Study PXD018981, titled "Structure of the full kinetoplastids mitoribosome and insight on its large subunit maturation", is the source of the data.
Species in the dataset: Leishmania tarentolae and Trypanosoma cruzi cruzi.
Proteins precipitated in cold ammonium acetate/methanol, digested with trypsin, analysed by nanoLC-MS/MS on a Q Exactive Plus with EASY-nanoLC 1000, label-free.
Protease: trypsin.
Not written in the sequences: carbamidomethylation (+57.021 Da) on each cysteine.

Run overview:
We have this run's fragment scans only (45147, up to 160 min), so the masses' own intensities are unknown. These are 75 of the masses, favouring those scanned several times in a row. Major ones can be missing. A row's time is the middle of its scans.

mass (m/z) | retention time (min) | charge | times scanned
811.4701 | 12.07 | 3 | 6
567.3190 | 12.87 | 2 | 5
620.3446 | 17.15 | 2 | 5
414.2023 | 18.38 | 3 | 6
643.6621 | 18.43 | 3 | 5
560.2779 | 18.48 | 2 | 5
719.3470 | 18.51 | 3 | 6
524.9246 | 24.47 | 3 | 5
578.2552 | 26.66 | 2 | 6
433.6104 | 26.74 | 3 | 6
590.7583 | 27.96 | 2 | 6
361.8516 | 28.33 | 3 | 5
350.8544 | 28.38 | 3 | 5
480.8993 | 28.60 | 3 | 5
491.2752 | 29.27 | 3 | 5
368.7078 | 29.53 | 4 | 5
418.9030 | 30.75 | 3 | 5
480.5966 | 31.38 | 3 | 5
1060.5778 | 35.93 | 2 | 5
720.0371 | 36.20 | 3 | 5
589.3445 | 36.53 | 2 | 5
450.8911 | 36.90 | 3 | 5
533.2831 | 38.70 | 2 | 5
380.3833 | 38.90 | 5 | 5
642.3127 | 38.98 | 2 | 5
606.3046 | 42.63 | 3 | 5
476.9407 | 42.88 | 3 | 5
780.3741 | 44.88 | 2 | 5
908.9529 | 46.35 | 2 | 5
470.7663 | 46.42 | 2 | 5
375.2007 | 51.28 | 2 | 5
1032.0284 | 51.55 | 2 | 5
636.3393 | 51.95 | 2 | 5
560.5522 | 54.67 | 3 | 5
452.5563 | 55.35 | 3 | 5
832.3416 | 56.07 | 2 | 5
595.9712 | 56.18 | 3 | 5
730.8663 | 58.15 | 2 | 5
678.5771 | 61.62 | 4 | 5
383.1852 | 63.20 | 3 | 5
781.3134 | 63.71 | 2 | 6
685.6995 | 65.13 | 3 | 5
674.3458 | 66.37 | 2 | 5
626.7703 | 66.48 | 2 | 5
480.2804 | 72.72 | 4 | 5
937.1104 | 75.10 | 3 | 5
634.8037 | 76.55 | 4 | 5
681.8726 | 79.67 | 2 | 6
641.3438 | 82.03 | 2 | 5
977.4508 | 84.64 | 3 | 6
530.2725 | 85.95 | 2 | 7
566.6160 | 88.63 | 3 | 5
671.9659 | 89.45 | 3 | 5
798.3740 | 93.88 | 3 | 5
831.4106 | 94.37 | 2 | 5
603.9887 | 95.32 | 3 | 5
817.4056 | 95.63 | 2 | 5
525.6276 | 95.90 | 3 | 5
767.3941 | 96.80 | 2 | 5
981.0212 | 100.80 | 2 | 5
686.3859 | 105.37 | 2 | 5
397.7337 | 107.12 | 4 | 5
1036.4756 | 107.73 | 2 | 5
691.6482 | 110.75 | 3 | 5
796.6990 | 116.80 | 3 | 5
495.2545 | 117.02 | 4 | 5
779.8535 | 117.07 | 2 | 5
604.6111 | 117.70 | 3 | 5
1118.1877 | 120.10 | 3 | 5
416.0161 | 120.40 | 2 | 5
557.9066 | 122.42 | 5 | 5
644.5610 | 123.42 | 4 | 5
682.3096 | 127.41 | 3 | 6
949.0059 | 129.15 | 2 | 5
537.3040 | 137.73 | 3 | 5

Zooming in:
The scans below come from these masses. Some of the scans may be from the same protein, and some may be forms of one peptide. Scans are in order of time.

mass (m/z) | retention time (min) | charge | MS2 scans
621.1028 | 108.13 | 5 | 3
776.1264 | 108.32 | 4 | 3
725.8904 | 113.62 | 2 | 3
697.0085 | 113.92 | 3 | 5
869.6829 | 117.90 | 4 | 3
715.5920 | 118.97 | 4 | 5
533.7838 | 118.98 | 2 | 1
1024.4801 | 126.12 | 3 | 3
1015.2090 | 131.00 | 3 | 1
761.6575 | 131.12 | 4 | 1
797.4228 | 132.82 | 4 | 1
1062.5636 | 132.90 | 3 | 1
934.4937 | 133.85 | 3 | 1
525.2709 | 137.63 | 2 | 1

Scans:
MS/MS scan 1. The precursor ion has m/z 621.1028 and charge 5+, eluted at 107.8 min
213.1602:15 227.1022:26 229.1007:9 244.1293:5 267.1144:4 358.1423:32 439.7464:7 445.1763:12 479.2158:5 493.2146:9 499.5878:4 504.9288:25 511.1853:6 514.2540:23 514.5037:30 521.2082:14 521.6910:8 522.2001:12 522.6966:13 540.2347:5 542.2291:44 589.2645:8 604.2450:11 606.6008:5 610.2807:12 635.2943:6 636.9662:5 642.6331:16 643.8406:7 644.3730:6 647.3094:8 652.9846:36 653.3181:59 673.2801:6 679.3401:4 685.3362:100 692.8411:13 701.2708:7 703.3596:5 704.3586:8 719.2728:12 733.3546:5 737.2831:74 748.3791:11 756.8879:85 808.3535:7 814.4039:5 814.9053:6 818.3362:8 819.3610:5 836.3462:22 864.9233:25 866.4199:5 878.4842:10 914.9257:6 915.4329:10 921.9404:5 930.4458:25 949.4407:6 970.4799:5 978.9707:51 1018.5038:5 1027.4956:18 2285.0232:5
Peak labels: 878.48 [y7], 439.75 [y7(2+)], 643.84 [y10(2+)], 756.89 [y12(2+)], 504.93 [y12(3+)], 814.40 [y13(2+)], 864.92 [y14(2+)], 930.45 [y15(2+)], 978.97 [y16(2+)], 652.98 [y16(3+)], 1027.50 [y17(2+)], 685.34 [y17(3+)], 213.16 [b2], 733.35 [b6], 949.44 [b8], 244.13 [y2-NH3], 748.38 [y12-NH3(2+)], 921.94 [y15-NH3(2+)], 1018.50 [y17-H2O(2+)], 227.10 [int PE], 229.10 [int PM], 358.14 [int PEM], 445.18 [int PMTD], 479.22 [int YTDV], 511.19 [int MYTD], 521.21 [int PEMY], 542.23 [int PPMTD], 635.29 [int PERHD], 737.28 [int PEMYTD], 653.32 [y16(3+)+i], 814.91 [y13(2+)+i]
Match: VIPEMYTDVPPMTDPERHDFSNIRNK (90%)

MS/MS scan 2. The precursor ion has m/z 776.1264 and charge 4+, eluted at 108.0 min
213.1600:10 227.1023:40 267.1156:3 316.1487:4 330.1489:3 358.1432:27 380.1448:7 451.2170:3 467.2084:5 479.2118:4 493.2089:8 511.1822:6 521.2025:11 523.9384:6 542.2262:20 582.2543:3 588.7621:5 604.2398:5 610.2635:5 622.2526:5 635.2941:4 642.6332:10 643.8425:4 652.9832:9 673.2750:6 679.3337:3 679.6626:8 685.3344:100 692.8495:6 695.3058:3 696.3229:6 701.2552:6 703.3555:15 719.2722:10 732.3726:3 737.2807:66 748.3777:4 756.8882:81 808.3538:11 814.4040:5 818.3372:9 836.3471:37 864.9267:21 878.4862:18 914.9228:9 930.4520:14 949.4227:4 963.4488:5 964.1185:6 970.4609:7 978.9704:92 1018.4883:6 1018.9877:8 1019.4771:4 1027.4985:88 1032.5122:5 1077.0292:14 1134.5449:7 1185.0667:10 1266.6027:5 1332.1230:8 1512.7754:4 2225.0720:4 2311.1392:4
Same neutral mass as scan 1, at another charge and at about the same time. The peaks in common include scan 1's y12(2+), y13(2+), y14(2+), y15(2+), y16(2+), y16(3+), y17(2+) and y17(3+).
Peak labels: 878.49 [y7], 643.84 [y10(2+)], 1512.78 [y12], 756.89 [y12(2+)], 814.40 [y13(2+)], 864.93 [y14(2+)], 930.45 [y15(2+)], 978.97 [y16(2+)], 652.98 [y16(3+)], 1027.50 [y17(2+)], 685.33 [y17(3+)], 1077.03 [y18(2+)], 1134.54 [y19(2+)], 1185.07 [y20(2+)], 1266.60 [y21(2+)], 1332.12 [y22(2+)], 213.16 [b2], 748.38 [y12-NH3(2+)], 970.46 [y16-NH3(2+)], 1018.49 [y17-H2O(2+)], 1018.99 [y17-NH3(2+)], 227.10 [int PE], 316.15 [int TDV], 330.15 [int PMT], 358.14 [int PEM], 380.14 [int YTD], 479.21 [int YTDV], 542.23 [int PPMTD], 622.25 [int PEMYT], 635.29 [int PERHD], 737.28 [int PEMYTD]
Match: VIPEMYTDVPPMTDPERHDFSNIRNK (99%)

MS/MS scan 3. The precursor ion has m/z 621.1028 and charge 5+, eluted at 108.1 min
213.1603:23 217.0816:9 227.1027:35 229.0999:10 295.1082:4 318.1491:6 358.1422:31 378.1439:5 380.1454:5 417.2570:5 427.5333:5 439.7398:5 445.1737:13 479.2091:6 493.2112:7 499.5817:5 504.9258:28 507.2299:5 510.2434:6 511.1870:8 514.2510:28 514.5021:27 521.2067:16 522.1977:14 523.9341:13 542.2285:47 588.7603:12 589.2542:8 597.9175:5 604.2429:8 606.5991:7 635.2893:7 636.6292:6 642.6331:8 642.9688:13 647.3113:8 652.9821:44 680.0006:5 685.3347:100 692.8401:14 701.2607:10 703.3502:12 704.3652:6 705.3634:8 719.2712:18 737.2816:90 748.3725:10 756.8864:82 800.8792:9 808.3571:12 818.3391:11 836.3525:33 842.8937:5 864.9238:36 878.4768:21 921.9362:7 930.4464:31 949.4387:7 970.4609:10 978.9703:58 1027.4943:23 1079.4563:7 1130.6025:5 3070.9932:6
Same precursor as scan 1 and at about the same time. Shared peaks include scan 1's y12(2+), y12(3+), y14(2+), y15(2+), y16(2+), y16(3+), y17(2+) and y17(3+).
Peak labels: 417.26 [y3], 878.48 [y7], 439.74 [y7(2+)], 756.89 [y12(2+)], 504.93 [y12(3+)], 864.92 [y14(2+)], 930.45 [y15(2+)], 978.97 [y16(2+)], 652.98 [y16(3+)], 1027.49 [y17(2+)], 685.33 [y17(3+)], 213.16 [b2], 949.44 [b8], 748.37 [y12-NH3(2+)], 921.94 [y15-NH3(2+)], 970.46 [y16-NH3(2+)], 217.08 [int TD], 227.10 [int PE], 229.10 [int PM], 295.11 [int MY], 358.14 [int PEM], 380.15 [int YTD], 445.17 [int PMTD], 511.19 [int MYTD], 521.21 [int PEMY], 542.23 [int PPMTD], 635.29 [int PERHD], 737.28 [int PEMYTD]
Match: VIPEMYTDVPPMTDPERHDFSNIRNK (90%)

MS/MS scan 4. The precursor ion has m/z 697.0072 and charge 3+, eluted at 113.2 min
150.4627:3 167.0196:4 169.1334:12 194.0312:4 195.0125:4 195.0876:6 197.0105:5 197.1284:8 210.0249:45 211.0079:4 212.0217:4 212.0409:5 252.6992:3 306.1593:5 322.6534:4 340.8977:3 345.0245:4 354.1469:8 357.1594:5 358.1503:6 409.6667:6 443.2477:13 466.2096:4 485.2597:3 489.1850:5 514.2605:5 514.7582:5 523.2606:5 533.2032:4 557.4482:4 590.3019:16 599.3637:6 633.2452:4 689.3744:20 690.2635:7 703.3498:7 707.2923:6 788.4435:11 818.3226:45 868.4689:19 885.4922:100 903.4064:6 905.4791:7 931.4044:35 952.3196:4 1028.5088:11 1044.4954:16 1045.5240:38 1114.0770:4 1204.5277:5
Peak labels: no ion series assigned
Match: no peptide assigned

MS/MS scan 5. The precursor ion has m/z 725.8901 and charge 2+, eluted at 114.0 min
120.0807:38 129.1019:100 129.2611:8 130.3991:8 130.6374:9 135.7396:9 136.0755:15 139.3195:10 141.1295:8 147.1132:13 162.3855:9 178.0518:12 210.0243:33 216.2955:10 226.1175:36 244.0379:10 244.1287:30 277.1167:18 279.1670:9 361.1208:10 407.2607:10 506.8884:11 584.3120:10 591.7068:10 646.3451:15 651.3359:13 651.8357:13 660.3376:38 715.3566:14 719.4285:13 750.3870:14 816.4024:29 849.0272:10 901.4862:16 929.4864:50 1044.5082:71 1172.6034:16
Peak labels: 279.17 [y2], 407.26 [y3], 584.31 [b5], 715.36 [b6], 816.40 [b7], 929.49 [b8], 1044.51 [b9], 1172.60 [b10], 660.34 [b11(2+)], 651.34 [b11-H2O(2+)], 651.84 [b11-NH3(2+)], 901.49 [a8], 244.13 [int DK], 120.08 [F immonium]
Match: IDRQAMTLDKFL (99%)

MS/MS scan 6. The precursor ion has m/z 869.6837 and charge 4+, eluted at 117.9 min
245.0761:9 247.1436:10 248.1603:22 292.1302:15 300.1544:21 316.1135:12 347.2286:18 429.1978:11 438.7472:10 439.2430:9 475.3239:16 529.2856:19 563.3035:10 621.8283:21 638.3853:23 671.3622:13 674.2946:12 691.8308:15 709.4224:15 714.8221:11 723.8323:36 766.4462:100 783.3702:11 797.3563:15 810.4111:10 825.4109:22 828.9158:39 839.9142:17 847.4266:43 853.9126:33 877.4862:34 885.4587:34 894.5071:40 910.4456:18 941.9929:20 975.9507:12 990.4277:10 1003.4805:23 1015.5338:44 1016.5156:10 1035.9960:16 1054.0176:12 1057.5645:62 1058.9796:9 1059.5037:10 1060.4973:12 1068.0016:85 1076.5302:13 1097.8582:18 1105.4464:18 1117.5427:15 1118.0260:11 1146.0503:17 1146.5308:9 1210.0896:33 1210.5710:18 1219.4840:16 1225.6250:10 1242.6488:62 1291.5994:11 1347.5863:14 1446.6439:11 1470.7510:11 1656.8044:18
Peak labels: no ion series assigned
Match: unassigned

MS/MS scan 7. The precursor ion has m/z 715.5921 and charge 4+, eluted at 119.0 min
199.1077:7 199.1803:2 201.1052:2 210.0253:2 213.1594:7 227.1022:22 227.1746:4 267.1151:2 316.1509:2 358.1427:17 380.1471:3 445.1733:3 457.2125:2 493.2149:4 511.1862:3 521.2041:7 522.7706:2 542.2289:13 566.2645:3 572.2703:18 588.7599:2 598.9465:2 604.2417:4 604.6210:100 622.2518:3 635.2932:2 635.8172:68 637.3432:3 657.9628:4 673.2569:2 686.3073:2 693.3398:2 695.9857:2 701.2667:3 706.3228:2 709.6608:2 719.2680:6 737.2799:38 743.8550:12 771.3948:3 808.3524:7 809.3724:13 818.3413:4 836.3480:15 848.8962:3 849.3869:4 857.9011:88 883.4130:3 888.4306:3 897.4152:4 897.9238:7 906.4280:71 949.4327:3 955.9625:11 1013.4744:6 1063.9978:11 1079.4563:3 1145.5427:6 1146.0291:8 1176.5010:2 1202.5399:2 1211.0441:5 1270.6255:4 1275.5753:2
Compared with scan 2, the neutral mass is about 242.14 Da lighter. Shared peaks include scan 2's b2. Moved by the same mass, divided by the ion's charge: that scan's y10(2+) to 522.77 (y8(2+) here), y12 to 1270.63 (y10 here), y12(2+) to 635.82 (y10(2+) here), y14(2+) to 743.86 (y12(2+) here), y15(2+) to 809.37 (y13(2+) here).
Peak labels: 888.43 [y7], 522.77 [y8(2+)], 1270.63 [y10], 635.82 [y10(2+)], 743.86 [y12(2+)], 809.37 [y13(2+)], 857.90 [y14(2+)], 572.27 [y14(3+)], 906.43 [y15(2+)], 604.62 [y15(3+)], 955.96 [y16(2+)], 1013.47 [y17(2+)], 1064.00 [y18(2+)], 1211.04 [y20(2+)], 1275.58 [y21(2+)], 213.16 [b2], 949.43 [b8], 848.90 [y14-H2O(2+)], 849.39 [y14-NH3(2+)], 897.42 [y15-H2O(2+)], 1202.54 [y20-NH3(2+)], 199.11 [int PE-CO], 227.10 [int PE], 316.15 [int TDV], 358.14 [int PEM], 380.15 [int YTD], 445.17 [int PMTD], 511.19 [int MYTD], 521.20 [int PEMY], 542.23 [int PPMTD], 622.25 [int PEMYT], 635.29 [int PERHD], 737.28 [int PEMYTD], 897.92 [y15-H2O(2+)+i]
Match: VIPEMYTDVPPMTDPERHDFSNIR (99%)

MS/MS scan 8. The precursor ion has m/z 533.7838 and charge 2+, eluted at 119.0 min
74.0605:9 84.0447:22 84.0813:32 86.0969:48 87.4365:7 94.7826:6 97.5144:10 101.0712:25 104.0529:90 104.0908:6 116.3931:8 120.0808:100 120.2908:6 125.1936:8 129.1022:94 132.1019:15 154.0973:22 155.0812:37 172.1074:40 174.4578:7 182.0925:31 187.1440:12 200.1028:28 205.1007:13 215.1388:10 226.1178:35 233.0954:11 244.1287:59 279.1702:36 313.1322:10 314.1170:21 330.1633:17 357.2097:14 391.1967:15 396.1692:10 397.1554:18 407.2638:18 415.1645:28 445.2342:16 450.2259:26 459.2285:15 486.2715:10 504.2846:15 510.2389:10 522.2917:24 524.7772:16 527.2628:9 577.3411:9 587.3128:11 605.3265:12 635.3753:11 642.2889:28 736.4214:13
Relative to scan 5, this peptide measures about 384.21 Da lighter. Recurring here: scan 5's y2 and y3. Shifted by that mass: scan 5's b5 to 200.10 (b2 here).
Peak labels: 132.10 [y1], 279.17 [y2], 407.26 [y3], 522.29 [y4], 635.38 [y5], 736.42 [y6], 200.10 [b2], 504.28 [y4-H2O], 182.09 [b2-H2O], 313.13 [b3-H2O], 314.12 [b3-NH3], 415.16 [b4-NH3], 527.26 [b5-H2O], 642.29 [b6-H2O], 459.23 [b8-H2O(2+)], 101.07 [a1], 172.11 [a2], 524.78 [precursor-H2O(2+)], 187.14 [int TL-CO], 205.10 [int MT-CO], 215.14 [int TL], 233.10 [int MT], 244.13 [int DK], 330.16 [int TLD], 391.20 [int DKF], 74.06 [T immonium], 84.04 [Q-NH3 immonium], 84.08 [K-NH3 immonium], 86.10 [L/I immonium], 104.05 [M immonium], 120.08 [F immonium]
Match: QAMTLDKFL (99%)

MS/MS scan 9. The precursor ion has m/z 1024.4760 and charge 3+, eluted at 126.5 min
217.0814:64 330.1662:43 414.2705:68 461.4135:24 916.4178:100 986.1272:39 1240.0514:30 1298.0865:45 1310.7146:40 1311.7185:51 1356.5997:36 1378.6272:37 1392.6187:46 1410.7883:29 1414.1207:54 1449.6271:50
Peak labels: no ion series assigned
Match: none found

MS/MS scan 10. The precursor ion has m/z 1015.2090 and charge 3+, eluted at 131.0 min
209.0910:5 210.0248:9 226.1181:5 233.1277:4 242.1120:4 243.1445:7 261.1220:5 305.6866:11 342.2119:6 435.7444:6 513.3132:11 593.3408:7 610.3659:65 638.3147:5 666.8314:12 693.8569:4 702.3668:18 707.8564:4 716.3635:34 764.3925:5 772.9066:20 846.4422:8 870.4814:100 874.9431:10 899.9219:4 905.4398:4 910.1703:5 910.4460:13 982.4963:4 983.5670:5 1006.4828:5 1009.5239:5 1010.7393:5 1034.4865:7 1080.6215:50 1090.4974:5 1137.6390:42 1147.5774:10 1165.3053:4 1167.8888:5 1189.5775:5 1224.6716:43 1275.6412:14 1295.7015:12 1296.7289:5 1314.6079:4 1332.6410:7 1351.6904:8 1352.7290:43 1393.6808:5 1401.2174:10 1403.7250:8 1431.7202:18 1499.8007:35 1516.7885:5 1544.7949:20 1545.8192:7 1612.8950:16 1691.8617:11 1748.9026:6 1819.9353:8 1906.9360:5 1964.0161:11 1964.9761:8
Peak labels: 513.31 [y4], 610.37 [y5], 305.69 [y5(2+)], 870.48 [y7], 435.74 [y7(2+)], 983.57 [y8], 1080.62 [y9], 1137.64 [y10], 1224.67 [y11], 1295.70 [y12], 1352.73 [y13], 1499.80 [y14], 1612.90 [y15], 1351.69 [y24(2+)], 1401.22 [y25(2+)], 243.14 [b2], 342.21 [b3], 905.44 [b7], 1034.49 [b8], 1147.58 [b9], 1275.64 [b10], 638.31 [b10(2+)], 1332.64 [b11], 666.83 [b11(2+)], 1431.72 [b12], 716.36 [b12(2+)], 1544.79 [b13], 772.91 [b13(2+)], 1691.86 [b14], 846.44 [b14(2+)], 1748.90 [b15], 874.94 [b15(2+)], 1819.94 [b16], 1906.94 [b17], 1964.02 [b18], 982.50 [b18(2+)], 593.34 [y5-NH3], 226.12 [b2-NH3], 707.86 [b12-NH3(2+)], 764.39 [b13-NH3(2+)], 1403.73 [a12], 1009.52 [precursor-NH3(3+)], 233.13 [int PY-CO], 242.11 [int SGP], 261.12 [int PY]
Match: NKVYDREELQGVLFGASGPLPYPPLQR (99%)

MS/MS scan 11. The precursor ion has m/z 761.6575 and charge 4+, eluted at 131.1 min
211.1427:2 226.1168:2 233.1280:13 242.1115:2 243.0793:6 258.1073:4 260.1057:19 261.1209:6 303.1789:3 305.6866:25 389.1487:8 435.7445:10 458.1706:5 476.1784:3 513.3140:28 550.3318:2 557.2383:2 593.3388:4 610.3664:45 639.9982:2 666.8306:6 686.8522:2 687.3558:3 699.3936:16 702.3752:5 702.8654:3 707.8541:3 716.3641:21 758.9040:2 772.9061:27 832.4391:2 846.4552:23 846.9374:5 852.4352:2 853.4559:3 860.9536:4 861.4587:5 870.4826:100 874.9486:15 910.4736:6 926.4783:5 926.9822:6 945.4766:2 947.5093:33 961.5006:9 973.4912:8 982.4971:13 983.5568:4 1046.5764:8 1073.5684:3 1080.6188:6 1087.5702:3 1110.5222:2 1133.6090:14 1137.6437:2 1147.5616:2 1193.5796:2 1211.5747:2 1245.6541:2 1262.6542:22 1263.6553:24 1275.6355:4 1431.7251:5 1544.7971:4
Same neutral mass as scan 10, in a different charge state and at about the same time. The peaks in common include scan 10's y4, y5, y5(2+), y7, y7(2+), y8, y9 and y10.
Peak labels: 303.18 [y2], 513.31 [y4], 610.37 [y5], 305.69 [y5(2+)], 870.48 [y7], 435.74 [y7(2+)], 983.56 [y8], 1080.62 [y9], 1137.64 [y10], 1147.56 [b9], 1275.64 [b10], 666.83 [b11(2+)], 1431.73 [b12], 716.36 [b12(2+)], 1544.80 [b13], 772.91 [b13(2+)], 874.95 [b15(2+)], 910.47 [b16(2+)], 982.50 [b18(2+)], 1087.57 [b20(2+)], 593.34 [y5-NH3], 853.46 [y7-NH3], 226.12 [b2-NH3], 707.85 [b12-NH3(2+)], 945.48 [b17-NH3(2+)], 973.49 [b18-H2O(2+)], 211.14 [int PL], 233.13 [int PY-CO], 242.11 [int SGP], 261.12 [int PY]
Match: NKVYDREELQGVLFGASGPLPYPPLQR (99%)

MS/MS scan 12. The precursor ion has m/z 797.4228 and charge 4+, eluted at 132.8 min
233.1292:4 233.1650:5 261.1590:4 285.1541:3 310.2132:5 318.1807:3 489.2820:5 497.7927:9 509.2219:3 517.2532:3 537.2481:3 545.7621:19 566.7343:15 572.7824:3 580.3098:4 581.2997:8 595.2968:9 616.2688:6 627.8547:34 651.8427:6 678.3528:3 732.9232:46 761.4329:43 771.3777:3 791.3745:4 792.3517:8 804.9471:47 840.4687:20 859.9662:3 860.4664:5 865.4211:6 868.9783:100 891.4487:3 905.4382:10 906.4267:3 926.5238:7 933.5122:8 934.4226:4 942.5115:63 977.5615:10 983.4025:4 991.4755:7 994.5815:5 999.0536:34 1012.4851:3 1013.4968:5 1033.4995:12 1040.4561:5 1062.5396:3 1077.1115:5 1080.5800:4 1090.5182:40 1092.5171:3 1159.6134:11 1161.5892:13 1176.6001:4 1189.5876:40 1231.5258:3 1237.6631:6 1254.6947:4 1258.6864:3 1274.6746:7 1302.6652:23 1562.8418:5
Peak labels: 994.58 [y8], 497.79 [y8(2+)], 1254.69 [y10], 627.85 [y10(2+)], 732.92 [y12(2+)], 761.43 [y13(2+)], 804.95 [y14(2+)], 840.47 [y15(2+)], 868.98 [y16(2+)], 942.51 [y17(2+)], 999.05 [y18(2+)], 1077.11 [y20(2+)], 792.35 [b6], 905.44 [b7], 1033.50 [b8], 517.25 [b8(2+)], 1090.52 [b9], 545.76 [b9(2+)], 1189.59 [b10], 595.30 [b10(2+)], 1302.67 [b11], 651.84 [b11(2+)], 977.56 [y8-NH3], 489.28 [y8-NH3(2+)], 1237.66 [y10-NH3], 859.97 [y16-H2O(2+)], 860.47 [y16-NH3(2+)], 933.51 [y17-H2O(2+)], 537.25 [b9-NH3(2+)], 1161.59 [a10], 1274.67 [a11], 233.17 [int LF-CO], 261.16 [int LF], 285.15 [int QGV], 318.18 [int LFG]
Match: VYDREELQGVLFGASGPLPYPPLQRIDR with an M+1 precursor (90%)

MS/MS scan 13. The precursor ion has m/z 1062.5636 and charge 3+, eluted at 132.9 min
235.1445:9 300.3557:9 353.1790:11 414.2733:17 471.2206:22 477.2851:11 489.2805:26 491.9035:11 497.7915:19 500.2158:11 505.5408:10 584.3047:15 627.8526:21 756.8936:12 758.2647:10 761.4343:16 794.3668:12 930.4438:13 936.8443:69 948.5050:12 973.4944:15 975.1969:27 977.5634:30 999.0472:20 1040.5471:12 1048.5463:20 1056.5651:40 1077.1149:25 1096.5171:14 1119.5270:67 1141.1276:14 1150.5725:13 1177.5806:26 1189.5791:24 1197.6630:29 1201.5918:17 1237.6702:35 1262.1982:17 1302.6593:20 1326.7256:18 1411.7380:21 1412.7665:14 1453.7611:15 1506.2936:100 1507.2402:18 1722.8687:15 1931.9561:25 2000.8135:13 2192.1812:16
Peak labels: 497.79 [y8(2+)], 627.85 [y10(2+)], 761.43 [y13(2+)], 999.05 [y18(2+)], 1077.11 [y20(2+)], 1141.13 [y21(2+)], 1197.66 [y22(2+)], 1262.20 [y23(2+)], 1326.73 [y24(2+)], 936.84 [y25(3+)], 1189.58 [b10], 1302.66 [b11], 1931.96 [b18], 1506.29 [b27(2+)], 977.56 [y8-NH3], 489.28 [y8-NH3(2+)], 1237.67 [y10-NH3], 1453.76 [y26-NH3(2+)], 235.14 [a2], 1056.57 [precursor-H2O(3+)]
Match: VYDREELQGVLFGASGPLPYPPLQRIDR (90%)

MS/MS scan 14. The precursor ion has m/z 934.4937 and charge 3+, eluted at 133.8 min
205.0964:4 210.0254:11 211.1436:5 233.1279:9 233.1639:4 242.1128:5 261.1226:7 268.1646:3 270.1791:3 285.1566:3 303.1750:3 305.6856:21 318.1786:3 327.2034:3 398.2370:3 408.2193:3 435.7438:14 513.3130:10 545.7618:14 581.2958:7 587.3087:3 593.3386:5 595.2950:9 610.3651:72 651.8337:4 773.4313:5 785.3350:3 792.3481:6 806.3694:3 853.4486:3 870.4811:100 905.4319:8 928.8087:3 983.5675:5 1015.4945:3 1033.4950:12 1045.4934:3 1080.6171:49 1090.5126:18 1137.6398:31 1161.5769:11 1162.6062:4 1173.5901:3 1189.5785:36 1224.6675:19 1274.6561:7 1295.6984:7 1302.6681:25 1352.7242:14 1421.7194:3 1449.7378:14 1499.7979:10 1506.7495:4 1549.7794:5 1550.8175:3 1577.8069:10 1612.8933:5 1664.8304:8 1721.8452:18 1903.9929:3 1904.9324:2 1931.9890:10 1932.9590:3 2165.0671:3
Against scan 11, the neutral mass is about 242.14 Da lighter. The peaks in common include that scan's y4, y5, y5(2+), y7, y7(2+), y8, y9 and y10. Moved by the same mass, divided by the ion's charge: scan 11's b9 to 905.43 (b7 here), b10 to 1033.50 (b8 here), b11(2+) to 545.76 (b9(2+) here), b12 to 1189.58 (b10 here), b12(2+) to 595.30 (b10(2+) here).
Peak labels: 303.18 [y2], 513.31 [y4], 610.37 [y5], 305.69 [y5(2+)], 773.43 [y6], 870.48 [y7], 435.74 [y7(2+)], 983.57 [y8], 1080.62 [y9], 1137.64 [y10], 1224.67 [y11], 1295.70 [y12], 1352.72 [y13], 1499.80 [y14], 1612.89 [y15], 792.35 [b6], 905.43 [b7], 1033.50 [b8], 1090.51 [b9], 545.76 [b9(2+)], 1189.58 [b10], 595.30 [b10(2+)], 1302.67 [b11], 651.83 [b11(2+)], 1449.74 [b12], 1506.75 [b13], 1577.81 [b14], 1664.83 [b15], 1721.85 [b16], 1931.99 [b18], 593.34 [y5-NH3], 853.45 [y7-NH3], 1015.49 [b8-H2O], 1903.99 [a18], 928.81 [precursor-NH3(3+)], 205.10 [int FG], 211.14 [int PL], 233.13 [int PY-CO], 242.11 [int SGP], 261.12 [int PY], 268.16 [int GPL], 270.18 [int GVL], 285.16 [int QGV], 318.18 [int LFG], 398.24 [int LQGV]
Match: VYDREELQGVLFGASGPLPYPPLQR (99%)

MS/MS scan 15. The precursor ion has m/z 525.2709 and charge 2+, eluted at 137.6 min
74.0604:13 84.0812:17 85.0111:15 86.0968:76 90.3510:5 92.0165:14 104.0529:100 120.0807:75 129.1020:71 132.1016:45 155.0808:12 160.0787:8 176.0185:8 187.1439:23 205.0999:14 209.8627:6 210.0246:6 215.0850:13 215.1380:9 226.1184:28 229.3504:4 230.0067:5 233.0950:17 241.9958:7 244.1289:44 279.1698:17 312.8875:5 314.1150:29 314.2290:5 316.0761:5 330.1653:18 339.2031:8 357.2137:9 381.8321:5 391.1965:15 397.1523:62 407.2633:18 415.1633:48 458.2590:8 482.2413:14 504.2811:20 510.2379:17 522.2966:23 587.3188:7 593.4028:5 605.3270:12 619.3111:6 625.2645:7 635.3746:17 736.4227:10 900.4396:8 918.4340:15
Relative to scan 8, the neutral mass is about 17.03 Da lighter. The peaks in common include that scan's y1, y2, y3, y5 and y6.
Peak labels: 132.10 [y1], 279.17 [y2], 407.26 [y3], 635.37 [y5], 736.42 [y6], 314.12 [b3], 415.16 [b4], 918.43 [b8], 504.28 [y4-H2O], 397.15 [b4-H2O], 510.24 [b5-H2O], 625.26 [b6-H2O], 155.08 [a2], 187.14 [int TL-CO], 205.10 [int MT-CO], 215.09 [int MT-H2O], 215.14 [int TL], 233.10 [int MT], 244.13 [int DK], 330.17 [int TLD], 357.21 [int LDK], 391.20 [int DKF], 458.26 [int TLDK], 74.06 [T immonium], 84.08 [K-NH3 immonium], 86.10 [L/I immonium], 104.05 [M immonium], 120.08 [F immonium]
Match: (pyro)-QAMTLDKFL (99%)

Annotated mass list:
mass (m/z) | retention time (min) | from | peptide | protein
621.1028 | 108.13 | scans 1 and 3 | VIPEMYTDVPPMTDPERHDFSNIRNK | Uncharacterized protein (A0A2V2WQ24)
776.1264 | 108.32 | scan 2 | VIPEMYTDVPPMTDPERHDFSNIRNK | Uncharacterized protein (A0A2V2WQ24)
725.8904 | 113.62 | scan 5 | IDRQAMTLDKFL | Uncharacterized protein (A0A2V2WQ24)
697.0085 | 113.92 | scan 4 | unlabelled | -
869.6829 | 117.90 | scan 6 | unlabelled | -
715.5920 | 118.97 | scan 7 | VIPEMYTDVPPMTDPERHDFSNIR | Uncharacterized protein (A0A2V2WQ24)
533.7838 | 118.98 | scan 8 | QAMTLDKFL | Uncharacterized protein (A0A2V2WQ24)
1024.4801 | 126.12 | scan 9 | unlabelled | -
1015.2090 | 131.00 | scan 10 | NKVYDREELQGVLFGASGPLPYPPLQR | Uncharacterized protein (A0A2V2WQ24)
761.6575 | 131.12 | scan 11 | NKVYDREELQGVLFGASGPLPYPPLQR | Uncharacterized protein (A0A2V2WQ24)
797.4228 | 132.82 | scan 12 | VYDREELQGVLFGASGPLPYPPLQRIDR with an M+1 precursor | Uncharacterized protein (A0A2V2WQ24)
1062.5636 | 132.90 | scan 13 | VYDREELQGVLFGASGPLPYPPLQRIDR | Uncharacterized protein (A0A2V2WQ24)
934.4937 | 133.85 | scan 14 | VYDREELQGVLFGASGPLPYPPLQR | Uncharacterized protein (A0A2V2WQ24)
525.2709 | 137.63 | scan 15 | (pyro)-QAMTLDKFL | Uncharacterized protein (A0A2V2WQ24)

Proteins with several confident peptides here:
- Scans 1, 2, 3, 5, 7, 8, 10, 11, 12, 13, 14 and 15: 7 peptides of Uncharacterized protein (C3747_66g48, A0A2V2WQ24, Trypanosoma cruzi). These scans cover residues 124-186 of its 186 residues.